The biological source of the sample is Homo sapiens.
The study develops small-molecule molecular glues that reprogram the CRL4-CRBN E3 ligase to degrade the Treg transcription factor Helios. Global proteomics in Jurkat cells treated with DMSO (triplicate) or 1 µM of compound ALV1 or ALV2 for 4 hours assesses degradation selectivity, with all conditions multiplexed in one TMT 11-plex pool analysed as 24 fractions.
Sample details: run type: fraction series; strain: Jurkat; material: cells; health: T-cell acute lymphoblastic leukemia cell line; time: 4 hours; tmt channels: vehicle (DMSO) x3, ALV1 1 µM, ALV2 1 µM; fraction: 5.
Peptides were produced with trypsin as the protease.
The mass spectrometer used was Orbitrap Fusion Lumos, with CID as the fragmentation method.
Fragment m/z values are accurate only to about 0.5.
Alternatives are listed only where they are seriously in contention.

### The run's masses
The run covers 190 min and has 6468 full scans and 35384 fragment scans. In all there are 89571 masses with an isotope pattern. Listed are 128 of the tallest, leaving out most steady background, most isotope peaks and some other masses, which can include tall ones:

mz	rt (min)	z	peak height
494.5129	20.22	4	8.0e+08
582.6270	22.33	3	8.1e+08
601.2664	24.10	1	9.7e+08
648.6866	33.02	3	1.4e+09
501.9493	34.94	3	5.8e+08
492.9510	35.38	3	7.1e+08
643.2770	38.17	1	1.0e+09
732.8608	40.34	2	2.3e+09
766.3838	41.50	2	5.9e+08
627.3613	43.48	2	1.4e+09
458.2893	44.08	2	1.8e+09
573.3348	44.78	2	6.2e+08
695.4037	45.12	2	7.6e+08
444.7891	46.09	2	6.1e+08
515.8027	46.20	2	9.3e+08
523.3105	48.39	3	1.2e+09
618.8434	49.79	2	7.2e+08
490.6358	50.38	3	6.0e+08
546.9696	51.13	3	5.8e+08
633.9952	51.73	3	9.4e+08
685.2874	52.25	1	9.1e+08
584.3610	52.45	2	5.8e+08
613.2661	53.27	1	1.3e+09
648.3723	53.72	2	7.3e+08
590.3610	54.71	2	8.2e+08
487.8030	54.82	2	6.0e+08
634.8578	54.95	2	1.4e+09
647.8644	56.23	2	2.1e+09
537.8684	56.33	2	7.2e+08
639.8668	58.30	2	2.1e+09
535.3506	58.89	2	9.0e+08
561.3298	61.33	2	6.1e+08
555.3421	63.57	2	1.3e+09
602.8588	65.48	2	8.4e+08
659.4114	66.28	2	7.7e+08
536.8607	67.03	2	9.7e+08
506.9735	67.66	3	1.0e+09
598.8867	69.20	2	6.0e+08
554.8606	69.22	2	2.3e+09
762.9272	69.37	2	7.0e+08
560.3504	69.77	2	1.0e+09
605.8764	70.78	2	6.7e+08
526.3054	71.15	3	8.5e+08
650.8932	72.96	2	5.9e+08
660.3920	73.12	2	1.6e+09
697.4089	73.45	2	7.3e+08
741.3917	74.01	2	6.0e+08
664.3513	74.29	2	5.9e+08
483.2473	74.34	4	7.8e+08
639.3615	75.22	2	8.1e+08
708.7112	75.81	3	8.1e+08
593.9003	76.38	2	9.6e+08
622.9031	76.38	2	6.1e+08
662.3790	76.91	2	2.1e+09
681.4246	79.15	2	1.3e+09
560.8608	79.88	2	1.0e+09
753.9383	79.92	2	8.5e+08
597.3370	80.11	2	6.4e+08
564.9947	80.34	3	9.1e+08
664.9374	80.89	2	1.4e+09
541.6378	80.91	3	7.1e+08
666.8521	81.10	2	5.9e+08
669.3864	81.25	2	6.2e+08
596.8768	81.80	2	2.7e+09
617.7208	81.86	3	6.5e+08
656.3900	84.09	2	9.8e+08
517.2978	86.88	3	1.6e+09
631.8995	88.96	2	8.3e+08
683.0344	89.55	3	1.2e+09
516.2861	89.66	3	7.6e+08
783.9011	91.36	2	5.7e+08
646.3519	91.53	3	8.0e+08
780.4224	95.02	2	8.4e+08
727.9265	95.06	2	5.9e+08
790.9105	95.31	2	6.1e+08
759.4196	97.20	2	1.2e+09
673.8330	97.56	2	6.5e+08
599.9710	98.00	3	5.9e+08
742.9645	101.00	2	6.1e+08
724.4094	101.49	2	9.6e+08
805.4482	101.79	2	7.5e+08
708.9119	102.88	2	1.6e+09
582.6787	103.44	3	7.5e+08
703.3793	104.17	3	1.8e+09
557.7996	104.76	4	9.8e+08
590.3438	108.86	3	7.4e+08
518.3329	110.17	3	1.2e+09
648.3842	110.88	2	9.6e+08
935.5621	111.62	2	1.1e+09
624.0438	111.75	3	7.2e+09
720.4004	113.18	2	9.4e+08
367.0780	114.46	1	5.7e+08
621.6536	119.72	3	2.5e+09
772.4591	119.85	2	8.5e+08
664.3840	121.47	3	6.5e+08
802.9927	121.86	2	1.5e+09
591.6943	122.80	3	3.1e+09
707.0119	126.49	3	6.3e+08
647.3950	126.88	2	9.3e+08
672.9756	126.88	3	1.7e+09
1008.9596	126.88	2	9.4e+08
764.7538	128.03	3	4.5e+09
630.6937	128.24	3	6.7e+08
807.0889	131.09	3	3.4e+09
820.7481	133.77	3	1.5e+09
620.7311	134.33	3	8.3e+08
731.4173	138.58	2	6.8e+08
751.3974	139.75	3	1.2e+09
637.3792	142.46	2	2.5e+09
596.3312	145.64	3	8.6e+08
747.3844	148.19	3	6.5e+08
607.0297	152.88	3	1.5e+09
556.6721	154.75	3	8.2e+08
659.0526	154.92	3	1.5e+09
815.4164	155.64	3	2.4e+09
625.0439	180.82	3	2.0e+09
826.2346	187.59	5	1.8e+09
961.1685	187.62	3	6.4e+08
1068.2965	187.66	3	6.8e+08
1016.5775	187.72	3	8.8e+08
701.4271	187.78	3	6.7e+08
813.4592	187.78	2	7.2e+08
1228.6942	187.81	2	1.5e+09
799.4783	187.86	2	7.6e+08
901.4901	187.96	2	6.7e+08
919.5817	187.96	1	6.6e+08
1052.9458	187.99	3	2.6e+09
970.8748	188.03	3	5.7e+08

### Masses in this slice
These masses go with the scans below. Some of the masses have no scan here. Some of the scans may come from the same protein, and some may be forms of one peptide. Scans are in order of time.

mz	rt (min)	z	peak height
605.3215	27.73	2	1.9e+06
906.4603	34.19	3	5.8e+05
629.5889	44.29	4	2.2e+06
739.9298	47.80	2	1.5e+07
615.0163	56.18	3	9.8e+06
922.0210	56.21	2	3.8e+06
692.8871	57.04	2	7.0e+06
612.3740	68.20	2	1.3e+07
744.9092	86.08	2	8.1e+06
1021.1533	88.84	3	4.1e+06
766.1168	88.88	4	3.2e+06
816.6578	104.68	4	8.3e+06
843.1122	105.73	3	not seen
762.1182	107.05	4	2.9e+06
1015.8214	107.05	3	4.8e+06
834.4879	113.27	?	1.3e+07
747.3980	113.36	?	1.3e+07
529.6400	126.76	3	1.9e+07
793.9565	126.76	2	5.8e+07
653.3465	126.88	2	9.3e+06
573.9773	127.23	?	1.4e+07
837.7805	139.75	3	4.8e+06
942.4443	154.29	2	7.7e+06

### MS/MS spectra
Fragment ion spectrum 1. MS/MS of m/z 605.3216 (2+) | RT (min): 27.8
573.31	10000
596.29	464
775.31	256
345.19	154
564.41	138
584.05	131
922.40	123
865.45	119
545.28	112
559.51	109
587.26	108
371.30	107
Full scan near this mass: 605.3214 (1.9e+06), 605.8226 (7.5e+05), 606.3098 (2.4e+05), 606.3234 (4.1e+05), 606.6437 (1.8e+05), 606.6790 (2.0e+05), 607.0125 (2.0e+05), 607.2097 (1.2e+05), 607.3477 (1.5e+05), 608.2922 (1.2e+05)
Interpreted peaks:
* 345.19 = b1
* 545.28 = b3
* 775.31 = b5
* 922.40 = b6
* 596.29 = parent-H2O^2
Rank 1: (+229.16)-DISTEM(+15.99)IR
Confidence: fairly high
Protein: Disks large-associated protein 5 (DLGAP5, Q15398)

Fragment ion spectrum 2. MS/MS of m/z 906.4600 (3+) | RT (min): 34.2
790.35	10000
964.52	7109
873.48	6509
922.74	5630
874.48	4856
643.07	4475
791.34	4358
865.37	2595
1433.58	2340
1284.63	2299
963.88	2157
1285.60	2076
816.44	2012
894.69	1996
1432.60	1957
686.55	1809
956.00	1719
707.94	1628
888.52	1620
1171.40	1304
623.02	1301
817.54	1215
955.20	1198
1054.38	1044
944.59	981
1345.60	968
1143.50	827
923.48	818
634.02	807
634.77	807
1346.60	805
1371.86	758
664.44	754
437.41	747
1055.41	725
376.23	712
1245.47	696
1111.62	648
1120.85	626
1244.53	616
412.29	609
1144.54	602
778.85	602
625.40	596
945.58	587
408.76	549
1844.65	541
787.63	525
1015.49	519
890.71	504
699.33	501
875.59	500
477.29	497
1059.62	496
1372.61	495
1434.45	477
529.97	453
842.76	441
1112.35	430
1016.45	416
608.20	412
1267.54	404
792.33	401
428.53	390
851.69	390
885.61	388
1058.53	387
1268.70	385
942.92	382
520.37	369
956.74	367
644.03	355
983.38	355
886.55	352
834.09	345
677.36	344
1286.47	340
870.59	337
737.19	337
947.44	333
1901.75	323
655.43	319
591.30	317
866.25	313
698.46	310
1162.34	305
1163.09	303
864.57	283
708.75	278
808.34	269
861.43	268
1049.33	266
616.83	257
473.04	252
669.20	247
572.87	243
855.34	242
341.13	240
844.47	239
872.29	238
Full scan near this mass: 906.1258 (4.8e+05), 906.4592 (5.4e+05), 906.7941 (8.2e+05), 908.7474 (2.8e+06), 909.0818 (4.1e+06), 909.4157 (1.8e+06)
Interpreted peaks:
* 376.23 = y1
* 477.29 = y2
* 591.30 = y3
* 816.44 = y5
* 408.76 = y5^2
* 873.48 = y6
* 944.59 = y7
* 1058.53 = y8
* 1284.63 = y10
* 643.07 = y10^2
* 686.55 = y11^2
* 963.88 = y16^2
* 790.35 = b5
* 1015.49 = b7
* 1143.50 = b8
* 1244.53 = b9
* 623.02 = b9^2
* 1345.60 = b10
* 1432.60 = b11
* 922.74 = b15^2
* 1171.40 = b20^2
* 634.02 = y10-H2O^2
* 955.20 = y16-H2O^2
* 707.94 = b11-H2O^2
* 1054.38 = b18-H2O^2
* 791.34 = b5+i
* 817.54 = y5+i
* 945.58 = y7+i
* 1016.45 = b7+i
* 1144.54 = b8+i
* 1285.60 = y10+i
* 1346.60 = b10+i
Rank 1: (+229.16)-NEM(+15.99)GIPQQTTSPENAGPQNTK(+229.16) selected as M+1
Confidence: fairly high
Not ruled out: (+229.16)-NEM(+15.99)GIPQQTTSPEN(+0.98)AGPQNTK(+229.16) - very low
A deamidated peptide is hard to tell from a heavier isotope of the unmodified one.
Protein: Disks large-associated protein 5 (DLGAP5, Q15398)

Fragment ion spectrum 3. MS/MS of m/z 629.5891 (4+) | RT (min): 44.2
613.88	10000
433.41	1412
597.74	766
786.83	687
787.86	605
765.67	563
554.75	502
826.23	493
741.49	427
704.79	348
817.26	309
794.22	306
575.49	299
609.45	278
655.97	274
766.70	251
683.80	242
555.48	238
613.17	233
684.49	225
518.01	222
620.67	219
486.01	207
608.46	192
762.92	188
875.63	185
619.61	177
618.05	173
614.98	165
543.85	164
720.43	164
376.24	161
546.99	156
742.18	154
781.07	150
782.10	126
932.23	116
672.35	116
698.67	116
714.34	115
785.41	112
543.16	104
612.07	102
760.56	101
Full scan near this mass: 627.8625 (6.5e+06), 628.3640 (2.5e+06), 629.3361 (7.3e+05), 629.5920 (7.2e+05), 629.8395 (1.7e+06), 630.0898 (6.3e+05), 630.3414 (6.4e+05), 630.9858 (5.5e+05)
Interpreted peaks:
* 518.01 = y6^2
* 575.49 = y7^2
* 433.41 = b3^2
* 683.80 = b7^2
* 741.49 = b8^2
Rank 1: (+229.16)-YK(+229.16)DQDEEDRELIM(+15.99)K(+229.16)
Confidence: high
Protein: Ribosome quality control complex subunit NEMF (NEMF, O60524)

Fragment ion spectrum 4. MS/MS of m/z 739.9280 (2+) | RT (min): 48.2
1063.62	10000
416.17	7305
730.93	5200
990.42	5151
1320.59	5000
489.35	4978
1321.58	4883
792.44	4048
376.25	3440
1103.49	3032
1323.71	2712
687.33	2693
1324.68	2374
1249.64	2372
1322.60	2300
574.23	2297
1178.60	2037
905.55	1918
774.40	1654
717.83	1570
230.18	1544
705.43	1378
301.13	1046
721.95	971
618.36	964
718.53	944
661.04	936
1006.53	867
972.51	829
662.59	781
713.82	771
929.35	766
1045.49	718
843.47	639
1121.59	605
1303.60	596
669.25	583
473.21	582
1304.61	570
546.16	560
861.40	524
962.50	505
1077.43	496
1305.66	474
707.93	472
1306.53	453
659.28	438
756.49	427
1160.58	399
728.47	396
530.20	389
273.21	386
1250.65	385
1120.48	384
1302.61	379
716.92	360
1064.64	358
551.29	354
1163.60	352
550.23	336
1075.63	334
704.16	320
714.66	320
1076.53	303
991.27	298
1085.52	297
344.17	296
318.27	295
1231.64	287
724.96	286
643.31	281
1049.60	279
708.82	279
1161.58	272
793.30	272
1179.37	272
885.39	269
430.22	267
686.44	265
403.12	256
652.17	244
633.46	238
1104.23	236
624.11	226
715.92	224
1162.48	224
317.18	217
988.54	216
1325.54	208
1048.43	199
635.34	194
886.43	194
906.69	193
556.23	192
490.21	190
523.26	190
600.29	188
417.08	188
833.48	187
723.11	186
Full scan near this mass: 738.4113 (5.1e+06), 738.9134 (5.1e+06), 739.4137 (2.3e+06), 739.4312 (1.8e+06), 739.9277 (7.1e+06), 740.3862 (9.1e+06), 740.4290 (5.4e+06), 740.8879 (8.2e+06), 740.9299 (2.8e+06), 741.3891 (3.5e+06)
Interpreted peaks:
* 376.25 = y1
* 489.35 = y2
* 618.36 = y3
* 705.43 = y4
* 792.44 = y5
* 905.55 = y6
* 1006.53 = y7
* 1063.62 = y8
* 1178.60 = y9
* 301.13 = b1
* 416.17 = b2
* 473.21 = b3
* 574.23 = b4
* 687.33 = b5
* 774.40 = b6
* 861.40 = b7
* 990.42 = b8
* 1103.49 = b9
* 988.54 = y7-H2O
* 1045.49 = y8-H2O
* 1160.58 = y9-H2O
* 556.23 = b4-H2O
* 669.25 = b5-H2O
* 843.47 = b7-H2O
* 972.51 = b8-H2O
* 1085.52 = b9-H2O
* 273.21 = a1
* 962.50 = a8
* 730.93 = parent-H2O^2
* 417.08 = b2+i
* 490.21 = y2+i
* 793.30 = y5+i
* 906.69 = y6+i
* 991.27 = b8+i
* 1064.64 = y8+i
Rank 1: (+229.16)-ADGTISSEIK(+229.16)
Confidence: high
Protein: Selenocysteine insertion sequence-binding protein 2 (SECISBP2, Q96T21)

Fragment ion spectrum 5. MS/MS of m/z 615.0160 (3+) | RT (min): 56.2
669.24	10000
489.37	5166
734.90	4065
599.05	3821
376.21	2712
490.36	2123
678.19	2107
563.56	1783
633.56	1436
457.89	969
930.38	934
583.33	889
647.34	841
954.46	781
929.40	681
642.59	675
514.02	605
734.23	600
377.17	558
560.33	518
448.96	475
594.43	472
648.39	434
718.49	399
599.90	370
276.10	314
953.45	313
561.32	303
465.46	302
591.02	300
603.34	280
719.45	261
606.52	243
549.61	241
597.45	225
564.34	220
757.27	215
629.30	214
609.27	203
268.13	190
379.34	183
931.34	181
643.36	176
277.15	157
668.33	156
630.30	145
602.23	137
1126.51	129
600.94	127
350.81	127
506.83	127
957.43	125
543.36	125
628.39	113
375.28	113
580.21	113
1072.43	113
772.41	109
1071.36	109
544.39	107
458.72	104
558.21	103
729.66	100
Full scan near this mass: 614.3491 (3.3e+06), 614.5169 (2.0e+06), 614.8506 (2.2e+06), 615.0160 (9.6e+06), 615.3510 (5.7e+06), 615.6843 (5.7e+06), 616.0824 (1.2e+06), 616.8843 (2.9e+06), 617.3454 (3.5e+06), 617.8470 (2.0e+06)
Interpreted peaks:
* 376.21 = y1
* 489.37 = y2
* 560.33 = y3
* 647.34 = y4
* 718.49 = y5
* 457.89 = y7^2
* 629.30 = b4
* 757.27 = b5
* 929.40 = b7
* 563.56 = b9^2
* 599.05 = b10^2
* 678.19 = b12^2
* 633.56 = b11-H2O^2
* 669.24 = b12-H2O^2
* 377.17 = y1+i
* 490.36 = y2+i
* 648.39 = y4+i
Rank 1: (+229.16)-EAQAQGDPVASAIK(+229.16)
Confidence: high
Protein: Ribosome quality control complex subunit NEMF (NEMF, O60524)

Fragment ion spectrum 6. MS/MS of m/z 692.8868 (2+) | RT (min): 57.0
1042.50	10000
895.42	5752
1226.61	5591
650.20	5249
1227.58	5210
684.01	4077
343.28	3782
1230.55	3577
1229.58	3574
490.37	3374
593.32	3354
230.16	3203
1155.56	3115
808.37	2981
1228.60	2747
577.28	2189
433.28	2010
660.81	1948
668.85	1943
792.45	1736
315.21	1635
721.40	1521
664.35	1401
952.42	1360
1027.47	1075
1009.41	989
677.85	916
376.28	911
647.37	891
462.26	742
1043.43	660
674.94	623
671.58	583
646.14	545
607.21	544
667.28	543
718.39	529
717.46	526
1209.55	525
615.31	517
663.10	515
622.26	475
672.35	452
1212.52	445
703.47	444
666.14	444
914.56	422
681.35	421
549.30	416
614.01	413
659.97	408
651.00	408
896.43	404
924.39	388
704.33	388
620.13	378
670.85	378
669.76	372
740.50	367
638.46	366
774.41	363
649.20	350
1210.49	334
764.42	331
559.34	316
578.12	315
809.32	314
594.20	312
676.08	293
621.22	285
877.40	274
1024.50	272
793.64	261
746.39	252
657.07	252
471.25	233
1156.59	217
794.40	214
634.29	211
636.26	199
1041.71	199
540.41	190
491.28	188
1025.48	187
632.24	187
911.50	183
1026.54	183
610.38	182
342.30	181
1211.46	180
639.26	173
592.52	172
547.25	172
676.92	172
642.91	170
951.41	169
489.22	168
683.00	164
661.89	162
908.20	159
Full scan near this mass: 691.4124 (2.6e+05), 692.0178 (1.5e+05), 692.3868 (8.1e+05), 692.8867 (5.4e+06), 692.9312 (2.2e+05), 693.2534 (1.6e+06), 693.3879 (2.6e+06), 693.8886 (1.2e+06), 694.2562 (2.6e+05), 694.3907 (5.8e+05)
Interpreted peaks:
* 376.28 = y1
* 433.28 = y2
* 593.32 = y3
* 721.40 = y4
* 808.37 = y5
* 895.42 = y6
* 1042.50 = y7
* 343.28 = b1
* 490.37 = b2
* 577.28 = b3
* 664.35 = b4
* 792.45 = b5
* 952.42 = b6
* 1009.41 = b7
* 877.40 = y6-H2O
* 1024.50 = y7-H2O
* 559.34 = b3-H2O
* 647.37 = b4-NH3
* 774.41 = b5-H2O
* 315.21 = a1
* 462.26 = a2
* 549.30 = a3
* 764.42 = a5
* 684.01 = parent-H2O^2
* 491.28 = b2+i
* 578.12 = b3+i
* 594.20 = y3+i
* 793.64 = b5+i
* 809.32 = y5+i
* 896.43 = y6+i
* 1043.43 = y7+i
Rank 1: (+229.16)-LFSSQC(+57.02)GK(+229.16)
Confidence: high
Protein: RanBP2-like and GRIP domain-containing protein 4 (RGPD4, Q7Z3J3) (or a close relative)

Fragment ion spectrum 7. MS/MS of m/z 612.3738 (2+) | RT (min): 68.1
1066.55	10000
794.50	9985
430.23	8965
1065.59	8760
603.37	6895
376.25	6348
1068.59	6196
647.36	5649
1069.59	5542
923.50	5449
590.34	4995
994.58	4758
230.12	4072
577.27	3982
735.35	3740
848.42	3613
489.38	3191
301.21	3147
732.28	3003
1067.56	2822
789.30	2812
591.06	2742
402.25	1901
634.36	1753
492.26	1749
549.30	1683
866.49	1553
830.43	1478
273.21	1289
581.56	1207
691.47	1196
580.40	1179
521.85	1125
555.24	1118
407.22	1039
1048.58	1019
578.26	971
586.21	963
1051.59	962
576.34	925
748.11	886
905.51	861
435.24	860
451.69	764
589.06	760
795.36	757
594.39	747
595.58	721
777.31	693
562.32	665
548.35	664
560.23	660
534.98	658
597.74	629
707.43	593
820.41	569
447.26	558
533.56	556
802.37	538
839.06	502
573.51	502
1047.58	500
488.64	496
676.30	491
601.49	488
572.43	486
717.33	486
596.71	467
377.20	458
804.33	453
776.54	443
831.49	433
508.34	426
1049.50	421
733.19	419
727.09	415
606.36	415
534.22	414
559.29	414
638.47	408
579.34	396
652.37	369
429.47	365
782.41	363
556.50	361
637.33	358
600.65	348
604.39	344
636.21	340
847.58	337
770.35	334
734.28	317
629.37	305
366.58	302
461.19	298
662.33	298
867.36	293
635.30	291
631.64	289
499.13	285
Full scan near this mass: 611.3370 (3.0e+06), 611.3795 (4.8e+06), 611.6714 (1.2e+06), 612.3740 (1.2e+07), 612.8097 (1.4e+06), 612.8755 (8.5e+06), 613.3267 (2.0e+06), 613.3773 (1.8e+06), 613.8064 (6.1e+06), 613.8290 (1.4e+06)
Interpreted peaks:
* 376.25 = y1
* 489.38 = y2
* 590.34 = y3
* 647.36 = y4
* 577.27 = b3
* 634.36 = b4
* 735.35 = b5
* 848.42 = b6
* 572.43 = y3-H2O
* 629.37 = y4-H2O
* 430.23 = b2-H2O
* 559.29 = b3-H2O
* 717.33 = b5-H2O
* 549.30 = a3
* 606.36 = a4
* 820.41 = a6
* 830.43 = b6-H2O or y6-NH3
* 603.37 = parent-H2O^2
* 578.26 = b3+i
* 635.30 = b4+i
Rank 1: (+229.16)-FAEGTLK(+229.16)
Confidence: fairly high
Protein: Cilia- and flagella-associated protein 57 (CFAP57, Q96MR6)

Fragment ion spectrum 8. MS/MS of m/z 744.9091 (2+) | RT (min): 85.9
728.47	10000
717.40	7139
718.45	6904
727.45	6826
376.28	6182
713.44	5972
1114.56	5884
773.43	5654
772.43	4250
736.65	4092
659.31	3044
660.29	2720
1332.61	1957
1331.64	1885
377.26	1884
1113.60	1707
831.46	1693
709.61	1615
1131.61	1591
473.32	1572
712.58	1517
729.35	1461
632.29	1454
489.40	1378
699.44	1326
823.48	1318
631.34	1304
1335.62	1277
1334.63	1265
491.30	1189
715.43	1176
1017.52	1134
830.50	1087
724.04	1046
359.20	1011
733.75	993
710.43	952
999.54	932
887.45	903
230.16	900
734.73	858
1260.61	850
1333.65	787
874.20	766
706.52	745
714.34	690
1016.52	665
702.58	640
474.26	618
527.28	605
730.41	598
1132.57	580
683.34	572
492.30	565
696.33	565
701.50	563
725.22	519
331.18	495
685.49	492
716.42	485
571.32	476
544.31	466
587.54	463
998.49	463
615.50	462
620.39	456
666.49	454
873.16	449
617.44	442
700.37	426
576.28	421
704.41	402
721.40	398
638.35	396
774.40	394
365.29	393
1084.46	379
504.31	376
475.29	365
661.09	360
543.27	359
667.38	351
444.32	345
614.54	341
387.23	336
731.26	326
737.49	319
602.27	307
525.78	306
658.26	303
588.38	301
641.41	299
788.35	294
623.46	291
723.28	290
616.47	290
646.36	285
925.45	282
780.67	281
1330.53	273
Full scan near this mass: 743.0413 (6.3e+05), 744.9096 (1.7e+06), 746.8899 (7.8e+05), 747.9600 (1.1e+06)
Interpreted peaks:
* 376.28 = y1
* 491.30 = y2
* 620.39 = y3
* 717.40 = y4
* 830.50 = y5
* 1016.52 = y6
* 359.20 = b1
* 659.31 = b3
* 772.43 = b4
* 998.49 = b6
* 1113.60 = b7
* 602.27 = y3-H2O
* 699.44 = y4-H2O
* 999.54 = y6-NH3
* 641.41 = b3-H2O
* 331.18 = a1
* 631.34 = a3
* 473.32 = b2 or y2-H2O
* 377.26 = y1+i
Rank 1: (+229.16)-ENWLPEDK(+229.16)
Confidence: high
Protein: E3 ubiquitin-protein ligase Mdm2 (MDM2, Q00987)

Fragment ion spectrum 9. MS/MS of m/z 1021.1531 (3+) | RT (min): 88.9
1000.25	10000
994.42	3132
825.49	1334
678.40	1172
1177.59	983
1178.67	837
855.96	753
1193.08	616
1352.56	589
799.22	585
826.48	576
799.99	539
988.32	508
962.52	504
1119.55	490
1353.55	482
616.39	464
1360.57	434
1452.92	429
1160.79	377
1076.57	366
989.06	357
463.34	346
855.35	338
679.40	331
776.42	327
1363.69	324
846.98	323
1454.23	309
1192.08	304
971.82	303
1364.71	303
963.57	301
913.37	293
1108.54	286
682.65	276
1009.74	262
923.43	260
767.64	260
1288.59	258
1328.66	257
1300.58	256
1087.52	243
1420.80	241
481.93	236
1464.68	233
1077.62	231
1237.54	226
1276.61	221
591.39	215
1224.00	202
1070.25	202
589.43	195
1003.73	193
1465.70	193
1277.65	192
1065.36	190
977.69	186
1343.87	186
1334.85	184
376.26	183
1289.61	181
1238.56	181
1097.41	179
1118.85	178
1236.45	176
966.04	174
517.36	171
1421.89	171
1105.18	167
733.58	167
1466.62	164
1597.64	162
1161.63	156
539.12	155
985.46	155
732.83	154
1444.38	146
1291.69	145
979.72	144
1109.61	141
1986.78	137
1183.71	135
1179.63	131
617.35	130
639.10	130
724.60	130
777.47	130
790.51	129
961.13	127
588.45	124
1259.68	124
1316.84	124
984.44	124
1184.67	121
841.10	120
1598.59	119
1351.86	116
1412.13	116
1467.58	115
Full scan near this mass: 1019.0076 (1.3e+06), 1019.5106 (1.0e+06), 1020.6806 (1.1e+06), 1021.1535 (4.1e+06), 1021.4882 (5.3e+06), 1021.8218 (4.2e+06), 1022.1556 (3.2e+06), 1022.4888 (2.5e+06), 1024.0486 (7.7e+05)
Interpreted peaks:
* 463.34 = y2
* 591.39 = y3
* 678.40 = y4
* 825.49 = y5
* 962.52 = y6
* 1076.57 = y7
* 1177.59 = y8
* 1276.61 = y9
* 1363.69 = y10
* 1464.68 = y11
* 855.35 = y13^2
* 1070.25 = y17^2
* 1224.00 = y19^2
* 1360.57 = y22^2
* 616.39 = b4
* 776.42 = b5
* 923.43 = b6
* 1108.54 = b8
* 1237.54 = b9
* 1352.56 = b10
* 1597.64 = b12
* 617.35 = b4+i
* 679.40 = y4+i
* 777.47 = b5+i
* 826.48 = y5+i
* 963.57 = y6+i
* 1077.62 = y7+i
* 1109.61 = b8+i
* 1178.67 = y8+i
* 1238.56 = b9+i
* 1277.65 = y9+i
* 1353.55 = b10+i
* 1364.71 = y10+i
* 1465.70 = y11+i
* 1598.59 = b12+i
Rank 1: (+229.16)-LSSVC(+57.02)M(+15.99)GQEDNMTSVTNHFSQSK(+229.16)
Confidence: high
Protein: E3 ubiquitin-protein ligase RAD18 (RAD18, Q9NS91)

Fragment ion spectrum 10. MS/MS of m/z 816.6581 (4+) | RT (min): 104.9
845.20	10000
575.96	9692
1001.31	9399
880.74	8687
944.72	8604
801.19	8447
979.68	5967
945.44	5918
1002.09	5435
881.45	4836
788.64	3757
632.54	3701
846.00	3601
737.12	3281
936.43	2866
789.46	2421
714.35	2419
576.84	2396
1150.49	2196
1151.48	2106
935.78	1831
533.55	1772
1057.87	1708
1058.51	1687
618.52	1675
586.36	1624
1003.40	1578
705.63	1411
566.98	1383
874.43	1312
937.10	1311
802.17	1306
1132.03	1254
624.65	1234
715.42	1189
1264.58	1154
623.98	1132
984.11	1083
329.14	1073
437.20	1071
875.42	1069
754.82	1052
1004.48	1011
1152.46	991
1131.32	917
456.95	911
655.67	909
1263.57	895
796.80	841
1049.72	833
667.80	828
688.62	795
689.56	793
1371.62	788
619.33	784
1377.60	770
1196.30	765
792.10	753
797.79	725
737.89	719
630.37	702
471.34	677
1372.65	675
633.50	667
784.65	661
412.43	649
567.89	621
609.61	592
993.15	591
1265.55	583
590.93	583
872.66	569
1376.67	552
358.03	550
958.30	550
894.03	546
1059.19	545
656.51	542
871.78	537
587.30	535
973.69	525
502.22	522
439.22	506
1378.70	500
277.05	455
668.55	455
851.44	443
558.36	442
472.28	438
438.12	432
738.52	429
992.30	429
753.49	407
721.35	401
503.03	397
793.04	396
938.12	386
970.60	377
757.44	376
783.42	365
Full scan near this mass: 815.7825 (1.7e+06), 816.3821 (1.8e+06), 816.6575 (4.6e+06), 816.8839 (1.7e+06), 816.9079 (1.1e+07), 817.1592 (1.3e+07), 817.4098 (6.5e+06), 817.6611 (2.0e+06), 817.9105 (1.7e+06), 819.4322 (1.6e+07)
Interpreted peaks:
* 329.14 = y3
* 533.55 = y7^2
* 655.67 = y9^2
* 737.12 = y10^2
* 801.19 = y11^2
* 845.20 = y12^2
* 880.74 = y13^2
* 944.72 = y14^2
* 1001.31 = y15^2
* 667.80 = y15^3
* 1057.87 = y16^2
* 705.63 = y16^3
* 1131.32 = y17^2
* 471.34 = b2
* 586.36 = b3
* 714.35 = b4
* 874.43 = b5
* 1003.40 = b6
* 1150.49 = b7
* 575.96 = b7^2
* 1263.57 = b8
* 632.54 = b8^2
* 1376.67 = b9
* 788.64 = b11^2
* 558.36 = a3
* 587.30 = b3+i
* 715.42 = b4+i
* 1004.48 = b6+i
Rank 1: (+229.16)-QLDQC(+57.02)EM(+15.99)ILQASEYEDLEHK(+229.16)PGR
Confidence: high
Protein: 5'-deoxynucleotidase HDDC2 (HDDC2, Q7Z4H3)

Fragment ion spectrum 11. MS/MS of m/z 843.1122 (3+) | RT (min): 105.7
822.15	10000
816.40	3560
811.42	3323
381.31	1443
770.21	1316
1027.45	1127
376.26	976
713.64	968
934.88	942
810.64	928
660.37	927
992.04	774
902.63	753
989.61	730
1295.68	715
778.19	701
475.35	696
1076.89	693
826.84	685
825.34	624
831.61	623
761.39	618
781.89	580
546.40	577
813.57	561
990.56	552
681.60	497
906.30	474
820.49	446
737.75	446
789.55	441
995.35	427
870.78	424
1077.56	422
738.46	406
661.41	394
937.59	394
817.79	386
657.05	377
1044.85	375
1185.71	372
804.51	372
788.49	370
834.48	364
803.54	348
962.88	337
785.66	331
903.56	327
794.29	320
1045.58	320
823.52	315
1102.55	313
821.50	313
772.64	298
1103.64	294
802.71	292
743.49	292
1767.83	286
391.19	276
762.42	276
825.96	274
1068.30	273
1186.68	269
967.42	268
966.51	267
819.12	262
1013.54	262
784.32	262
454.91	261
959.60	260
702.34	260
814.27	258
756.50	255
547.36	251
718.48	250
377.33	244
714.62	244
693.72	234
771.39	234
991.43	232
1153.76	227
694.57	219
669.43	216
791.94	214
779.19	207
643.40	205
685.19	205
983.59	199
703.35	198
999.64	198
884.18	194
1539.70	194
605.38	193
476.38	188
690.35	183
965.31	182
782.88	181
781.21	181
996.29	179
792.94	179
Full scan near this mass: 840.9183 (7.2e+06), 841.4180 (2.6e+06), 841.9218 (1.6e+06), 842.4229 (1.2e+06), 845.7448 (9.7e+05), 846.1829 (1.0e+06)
Interpreted peaks:
* 376.26 = y1
* 475.35 = y2
* 546.40 = y3
* 660.37 = y4
* 788.49 = y5
* 902.63 = y6
* 989.61 = y7
* 1102.55 = y8
* 810.64 = y12^2
* 761.39 = b4
* 381.31 = b4^2
* 713.64 = b9^2
* 770.21 = b10^2
* 813.57 = b11^2
* 934.88 = b13^2
* 1027.45 = b15^2
* 643.40 = y4-NH3
* 743.49 = b4-H2O
* 377.33 = y1+i
* 476.38 = y2+i
* 547.36 = y3+i
* 661.41 = y4+i
* 762.42 = b4+i
* 903.56 = y6+i
* 990.56 = y7+i
Rank 1: (+229.16)-YRPDM(+15.99)PC(+57.02)FLLSNQNAVK(+229.16)
Confidence: high
Protein: Disks large-associated protein 5 (DLGAP5, Q15398)

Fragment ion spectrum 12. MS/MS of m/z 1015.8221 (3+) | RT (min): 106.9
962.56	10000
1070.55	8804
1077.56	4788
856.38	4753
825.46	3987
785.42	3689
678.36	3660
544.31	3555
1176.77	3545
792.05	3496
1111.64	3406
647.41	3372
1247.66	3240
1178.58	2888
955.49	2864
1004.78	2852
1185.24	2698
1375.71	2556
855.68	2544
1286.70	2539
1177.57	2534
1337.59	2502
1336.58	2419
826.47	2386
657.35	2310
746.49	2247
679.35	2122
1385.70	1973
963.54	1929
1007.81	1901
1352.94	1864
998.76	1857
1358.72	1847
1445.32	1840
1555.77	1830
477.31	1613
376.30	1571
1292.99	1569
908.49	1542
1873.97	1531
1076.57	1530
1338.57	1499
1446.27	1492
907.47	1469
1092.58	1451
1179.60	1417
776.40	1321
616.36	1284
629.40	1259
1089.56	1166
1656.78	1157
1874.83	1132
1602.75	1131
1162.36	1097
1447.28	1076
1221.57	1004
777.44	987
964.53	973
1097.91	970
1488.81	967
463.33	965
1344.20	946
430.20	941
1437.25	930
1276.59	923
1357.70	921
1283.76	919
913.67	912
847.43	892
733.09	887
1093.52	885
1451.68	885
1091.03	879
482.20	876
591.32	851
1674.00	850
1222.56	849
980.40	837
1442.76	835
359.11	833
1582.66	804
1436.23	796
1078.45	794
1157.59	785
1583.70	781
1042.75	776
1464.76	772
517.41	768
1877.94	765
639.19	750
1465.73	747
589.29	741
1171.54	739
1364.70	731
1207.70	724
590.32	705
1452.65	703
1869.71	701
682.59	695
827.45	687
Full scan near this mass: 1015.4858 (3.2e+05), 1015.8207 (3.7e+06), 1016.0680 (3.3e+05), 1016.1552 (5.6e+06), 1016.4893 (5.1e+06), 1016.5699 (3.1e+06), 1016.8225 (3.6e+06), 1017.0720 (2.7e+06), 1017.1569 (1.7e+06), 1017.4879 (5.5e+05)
Compared with scan 9, the neutral mass is about 15.99 Da lighter. The peaks in common include that scan's y4, y5, y6, y7, y8, y9, y11 and y13^2. Moved by the same mass: scan 9's b6 to 907.47, b8 to 1092.58, b9 to 1221.57, b10 to 1336.58.
Interpreted peaks:
* 376.30 = y1
* 463.33 = y2
* 591.32 = y3
* 678.36 = y4
* 825.46 = y5
* 962.56 = y6
* 1076.57 = y7
* 1177.57 = y8
* 589.29 = y8^2
* 1276.59 = y9
* 682.59 = y10^2
* 1464.76 = y11
* 733.09 = y11^2
* 855.68 = y13^2
* 430.20 = b2
* 517.41 = b3
* 616.36 = b4
* 776.40 = b5
* 907.47 = b6
* 1092.58 = b8
* 1221.57 = b9
* 1336.58 = b10
* 1042.75 = b17^2
* 679.35 = y4+i
* 826.47 = y5+i
* 963.54 = y6+i
* 1093.52 = b8+i
* 1222.56 = b9+i
* 1337.59 = b10+i
* 1465.73 = y11+i
Rank 1: (+229.16)-LSSVC(+57.02)MGQEDNMTSVTNHFSQSK(+229.16)
Confidence: high
Protein: E3 ubiquitin-protein ligase RAD18 (RAD18, Q9NS91)

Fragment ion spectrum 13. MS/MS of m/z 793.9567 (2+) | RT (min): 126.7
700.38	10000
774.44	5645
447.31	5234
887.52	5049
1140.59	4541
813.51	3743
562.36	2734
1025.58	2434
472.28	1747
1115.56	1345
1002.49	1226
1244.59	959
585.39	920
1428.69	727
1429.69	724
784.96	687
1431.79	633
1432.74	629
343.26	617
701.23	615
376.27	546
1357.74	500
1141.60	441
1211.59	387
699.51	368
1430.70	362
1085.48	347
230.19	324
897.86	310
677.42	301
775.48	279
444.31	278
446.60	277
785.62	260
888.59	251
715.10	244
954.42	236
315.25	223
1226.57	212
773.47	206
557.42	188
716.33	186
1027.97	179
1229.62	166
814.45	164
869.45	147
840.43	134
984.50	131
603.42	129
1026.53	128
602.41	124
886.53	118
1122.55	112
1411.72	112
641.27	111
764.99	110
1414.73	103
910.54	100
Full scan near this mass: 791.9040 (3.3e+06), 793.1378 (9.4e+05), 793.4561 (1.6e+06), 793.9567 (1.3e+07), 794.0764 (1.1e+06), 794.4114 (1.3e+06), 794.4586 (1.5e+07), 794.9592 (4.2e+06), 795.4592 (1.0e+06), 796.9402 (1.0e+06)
Interpreted peaks:
* 376.27 = y1
* 447.31 = y2
* 562.36 = y3
* 677.42 = y4
* 774.44 = y5
* 887.52 = y6
* 1002.49 = y7
* 1115.56 = y8
* 1244.59 = y9
* 343.26 = b1
* 472.28 = b2
* 585.39 = b3
* 700.38 = b4
* 813.51 = b5
* 910.54 = b6
* 1025.58 = b7
* 1140.59 = b8
* 1211.59 = b9
* 869.45 = y6-H2O
* 984.50 = y7-H2O
* 1226.57 = y9-H2O
* 1122.55 = b8-H2O
* 315.25 = a1
* 444.31 = a2
* 557.42 = a3
* 784.96 = parent-H2O^2
* 701.23 = b4+i
* 775.48 = y5+i
* 814.45 = b5+i
* 888.59 = y6+i
* 1026.53 = b7+i
* 1141.60 = b8+i
Rank 1: (+229.16)-LELDIPDDAK(+229.16)
Confidence: high
Protein: Disks large-associated protein 5 (DLGAP5, Q15398)

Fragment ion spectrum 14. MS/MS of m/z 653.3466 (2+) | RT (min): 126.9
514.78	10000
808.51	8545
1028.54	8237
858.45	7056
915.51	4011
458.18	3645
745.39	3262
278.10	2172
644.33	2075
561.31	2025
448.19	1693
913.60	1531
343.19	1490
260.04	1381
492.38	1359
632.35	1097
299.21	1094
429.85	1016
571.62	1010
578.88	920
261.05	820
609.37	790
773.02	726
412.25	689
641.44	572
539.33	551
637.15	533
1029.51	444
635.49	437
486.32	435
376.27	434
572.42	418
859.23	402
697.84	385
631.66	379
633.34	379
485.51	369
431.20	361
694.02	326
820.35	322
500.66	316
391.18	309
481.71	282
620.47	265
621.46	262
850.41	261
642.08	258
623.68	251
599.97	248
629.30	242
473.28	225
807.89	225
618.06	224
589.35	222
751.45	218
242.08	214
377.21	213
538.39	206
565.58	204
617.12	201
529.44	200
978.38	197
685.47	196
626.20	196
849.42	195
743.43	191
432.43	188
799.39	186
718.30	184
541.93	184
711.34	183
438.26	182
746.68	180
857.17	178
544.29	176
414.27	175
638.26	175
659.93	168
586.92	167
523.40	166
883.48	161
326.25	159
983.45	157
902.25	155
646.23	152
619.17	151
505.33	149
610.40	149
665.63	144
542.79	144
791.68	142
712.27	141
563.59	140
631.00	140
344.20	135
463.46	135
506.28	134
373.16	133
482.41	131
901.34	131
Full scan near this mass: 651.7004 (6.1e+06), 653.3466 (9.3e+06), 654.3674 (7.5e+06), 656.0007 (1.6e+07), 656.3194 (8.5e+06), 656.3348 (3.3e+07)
Interpreted peaks:
* 278.10 = y2
* 391.18 = y3
* 448.19 = y4
* 561.31 = y5
* 820.35 = y7
* 486.32 = b3
* 745.39 = b5
* 858.45 = b6
* 915.51 = b7
* 1028.54 = b8
* 260.04 = y2-H2O
* 431.20 = y4-NH3
* 629.30 = b4-NH3
* 458.18 = a3
* 644.33 = parent-H2O^2
* 1029.51 = b8+i
Rank 1: (+229.16)-AGQC(+57.02)VIGLQM
Confidence: high
Protein: Calponin-2 (CNN2, Q99439)

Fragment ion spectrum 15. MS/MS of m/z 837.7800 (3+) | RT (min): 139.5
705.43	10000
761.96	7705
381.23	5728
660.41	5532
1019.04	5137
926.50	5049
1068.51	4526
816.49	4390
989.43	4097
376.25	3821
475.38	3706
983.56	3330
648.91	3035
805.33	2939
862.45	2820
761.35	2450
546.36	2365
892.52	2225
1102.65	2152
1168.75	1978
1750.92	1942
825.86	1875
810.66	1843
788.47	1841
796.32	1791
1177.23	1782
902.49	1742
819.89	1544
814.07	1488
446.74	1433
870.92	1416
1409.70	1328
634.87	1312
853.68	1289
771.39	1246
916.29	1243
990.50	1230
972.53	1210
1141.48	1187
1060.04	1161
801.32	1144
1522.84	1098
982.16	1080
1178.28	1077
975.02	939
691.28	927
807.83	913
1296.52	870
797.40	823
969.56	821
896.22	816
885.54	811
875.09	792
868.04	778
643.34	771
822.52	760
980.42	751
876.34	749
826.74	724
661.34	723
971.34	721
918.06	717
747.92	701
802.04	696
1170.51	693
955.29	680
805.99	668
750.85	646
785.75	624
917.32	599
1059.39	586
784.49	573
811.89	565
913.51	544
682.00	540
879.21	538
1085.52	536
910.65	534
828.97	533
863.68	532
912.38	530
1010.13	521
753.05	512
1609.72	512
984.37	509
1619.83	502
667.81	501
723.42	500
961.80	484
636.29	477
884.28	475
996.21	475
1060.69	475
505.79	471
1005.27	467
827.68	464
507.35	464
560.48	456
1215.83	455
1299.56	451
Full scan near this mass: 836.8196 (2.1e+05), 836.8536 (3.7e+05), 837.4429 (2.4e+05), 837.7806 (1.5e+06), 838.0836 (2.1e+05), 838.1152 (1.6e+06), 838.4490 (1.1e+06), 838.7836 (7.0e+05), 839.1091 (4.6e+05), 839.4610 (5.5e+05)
Relative to scan 11, this peptide measures about 16.00 Da lighter. Recurring here: that scan's y1, y2, y3, y4, y5, y6, y8 and y12^2. Moved by the same mass, divided by the ion's charge: scan 11's b9^2 to 705.43, b11^2 to 805.33, b13^2 to 926.50, b15^2 to 1019.04.
Interpreted peaks:
* 376.25 = y1
* 475.38 = y2
* 546.36 = y3
* 660.41 = y4
* 788.47 = y5
* 902.49 = y6
* 1102.65 = y8
* 1215.83 = y9
* 682.00 = y10^2
* 1619.83 = y12
* 810.66 = y12^2
* 1750.92 = y13
* 982.16 = y15^2
* 761.35 = b4
* 381.23 = b4^2
* 892.52 = b5
* 446.74 = b5^2
* 1296.52 = b8
* 648.91 = b8^2
* 1409.70 = b9
* 705.43 = b9^2
* 1609.72 = b11
* 805.33 = b11^2
* 862.45 = b12^2
* 926.50 = b13^2
* 983.56 = b14^2
* 1019.04 = b15^2
* 1068.51 = b16^2
* 643.34 = y4-NH3
* 771.39 = y5-NH3
* 885.54 = y6-NH3
* 796.32 = b11-H2O^2
* 1010.13 = b15-H2O^2
* 761.96 = y11^2 or b10^2
* 972.53 = y7-NH3 or b6-NH3
* 989.43 = b6 or y7
* 1522.84 = y11 or b10
* 661.34 = y4+i
Rank 1: (+229.16)-YRPDMPC(+57.02)FLLSNQNAVK(+229.16)
Confidence: high
Protein: Disks large-associated protein 5 (DLGAP5, Q15398)

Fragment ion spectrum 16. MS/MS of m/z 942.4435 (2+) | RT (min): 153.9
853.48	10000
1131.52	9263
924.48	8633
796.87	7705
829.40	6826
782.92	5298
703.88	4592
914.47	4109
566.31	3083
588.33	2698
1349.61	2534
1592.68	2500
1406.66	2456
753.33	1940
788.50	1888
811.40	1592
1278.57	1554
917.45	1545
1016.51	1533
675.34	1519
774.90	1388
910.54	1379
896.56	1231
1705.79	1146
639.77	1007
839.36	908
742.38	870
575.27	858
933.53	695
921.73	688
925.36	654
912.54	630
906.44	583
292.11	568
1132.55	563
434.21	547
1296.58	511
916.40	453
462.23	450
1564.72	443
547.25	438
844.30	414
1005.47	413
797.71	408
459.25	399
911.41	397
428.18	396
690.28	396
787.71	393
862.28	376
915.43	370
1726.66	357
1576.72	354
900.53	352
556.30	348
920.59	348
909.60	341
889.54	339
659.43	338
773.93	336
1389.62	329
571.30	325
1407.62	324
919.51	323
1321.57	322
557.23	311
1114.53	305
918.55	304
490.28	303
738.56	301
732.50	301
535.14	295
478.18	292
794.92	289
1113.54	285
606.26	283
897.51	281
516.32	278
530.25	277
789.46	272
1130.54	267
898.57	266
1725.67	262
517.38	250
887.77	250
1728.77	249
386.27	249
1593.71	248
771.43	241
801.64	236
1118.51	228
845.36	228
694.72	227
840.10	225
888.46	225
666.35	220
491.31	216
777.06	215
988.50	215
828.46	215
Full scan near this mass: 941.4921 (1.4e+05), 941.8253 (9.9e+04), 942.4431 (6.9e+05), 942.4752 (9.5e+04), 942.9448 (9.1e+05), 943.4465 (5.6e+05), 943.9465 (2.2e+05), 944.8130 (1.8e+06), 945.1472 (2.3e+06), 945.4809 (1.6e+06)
Interpreted peaks:
* 292.11 = y2
* 478.18 = y3
* 535.14 = y4
* 606.26 = y5
* 753.33 = y6
* 1296.58 = y11
* 386.27 = b1
* 588.33 = b3
* 659.43 = b4
* 788.50 = b5
* 917.45 = b6
* 1016.51 = b7
* 1131.52 = b8
* 566.31 = b8^2
* 1278.57 = b9
* 639.77 = b9^2
* 1349.61 = b10
* 675.34 = b10^2
* 1406.66 = b11
* 703.88 = b11^2
* 1592.68 = b12
* 796.87 = b12^2
* 1705.79 = b13
* 853.48 = b13^2
* 571.30 = b3-NH3
* 771.43 = b5-NH3
* 900.53 = b6-NH3
* 1113.54 = b8-H2O
* 1114.53 = b8-NH3
* 1389.62 = b11-NH3
* 889.54 = a6
* 988.50 = a7
* 1564.72 = a12
* 933.53 = parent-H2O^2
* 789.46 = b5+i
* 918.55 = b6+i
* 1132.55 = b8+i
* 1407.62 = b11+i
* 1593.71 = b12+i
Rank 1: (+229.16)-RSDAEEVDFAGWLC(+57.02)
Confidence: high
Protein: Dual specificity mitogen-activated protein kinase kinase 1 (MAP2K1, Q02750)

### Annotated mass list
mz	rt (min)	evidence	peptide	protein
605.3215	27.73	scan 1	(+229.16)-DISTEM(+15.99)IR	DLGAP5
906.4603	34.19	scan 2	(+229.16)-NEM(+15.99)GIPQQTTSPENAGPQNTK(+229.16) selected as M+1	DLGAP5
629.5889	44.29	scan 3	(+229.16)-YK(+229.16)DQDEEDRELIM(+15.99)K(+229.16)	NEMF
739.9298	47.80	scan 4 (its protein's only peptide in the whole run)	(+229.16)-ADGTISSEIK(+229.16)	SECISBP2 (rests on one peptide)
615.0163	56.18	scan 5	(+229.16)-EAQAQGDPVASAIK(+229.16)	NEMF
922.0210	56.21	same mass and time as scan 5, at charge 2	(+229.16)-EAQAQGDPVASAIK(+229.16)	NEMF
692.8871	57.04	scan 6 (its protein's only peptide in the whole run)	(+229.16)-LFSSQC(+57.02)GK(+229.16)	RGPD4 (or a close relative) (rests on one peptide)
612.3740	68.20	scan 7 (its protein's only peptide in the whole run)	(+229.16)-FAEGTLK(+229.16)	CFAP57 (rests on one peptide)
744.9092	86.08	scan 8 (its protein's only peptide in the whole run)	(+229.16)-ENWLPEDK(+229.16)	MDM2 (rests on one peptide)
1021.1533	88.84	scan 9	(+229.16)-LSSVC(+57.02)M(+15.99)GQEDNMTSVTNHFSQSK(+229.16)	RAD18
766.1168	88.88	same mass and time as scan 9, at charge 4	(+229.16)-LSSVC(+57.02)M(+15.99)GQEDNMTSVTNHFSQSK(+229.16)	RAD18
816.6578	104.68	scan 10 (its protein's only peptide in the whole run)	(+229.16)-QLDQC(+57.02)EM(+15.99)ILQASEYEDLEHK(+229.16)PGR	HDDC2 (rests on one peptide)
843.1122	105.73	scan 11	(+229.16)-YRPDM(+15.99)PC(+57.02)FLLSNQNAVK(+229.16)	DLGAP5
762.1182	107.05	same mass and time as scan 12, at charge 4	(+229.16)-LSSVC(+57.02)MGQEDNMTSVTNHFSQSK(+229.16)	RAD18
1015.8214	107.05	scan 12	(+229.16)-LSSVC(+57.02)MGQEDNMTSVTNHFSQSK(+229.16)	RAD18
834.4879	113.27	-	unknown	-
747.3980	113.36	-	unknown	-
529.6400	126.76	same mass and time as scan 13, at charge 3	(+229.16)-LELDIPDDAK(+229.16)	DLGAP5
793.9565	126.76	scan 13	(+229.16)-LELDIPDDAK(+229.16)	DLGAP5
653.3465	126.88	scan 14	(+229.16)-AGQC(+57.02)VIGLQM	CNN2
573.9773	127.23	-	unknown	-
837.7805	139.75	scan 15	(+229.16)-YRPDMPC(+57.02)FLLSNQNAVK(+229.16)	DLGAP5
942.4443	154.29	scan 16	(+229.16)-RSDAEEVDFAGWLC(+57.02)	MAP2K1

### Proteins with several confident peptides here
- Scans 1, 2, 11, 13 and 15: 4 peptides of Disks large-associated protein 5 (DLGAP5, Q15398). These scans cover residues 13-20, 123-139, 455-464 and 652-672 of its 846 residues.
- Scans 3 and 5: 2 peptides of Ribosome quality control complex subunit NEMF (NEMF, O60524). These scans cover residues 384-397 and 883-896 of its 1076 residues.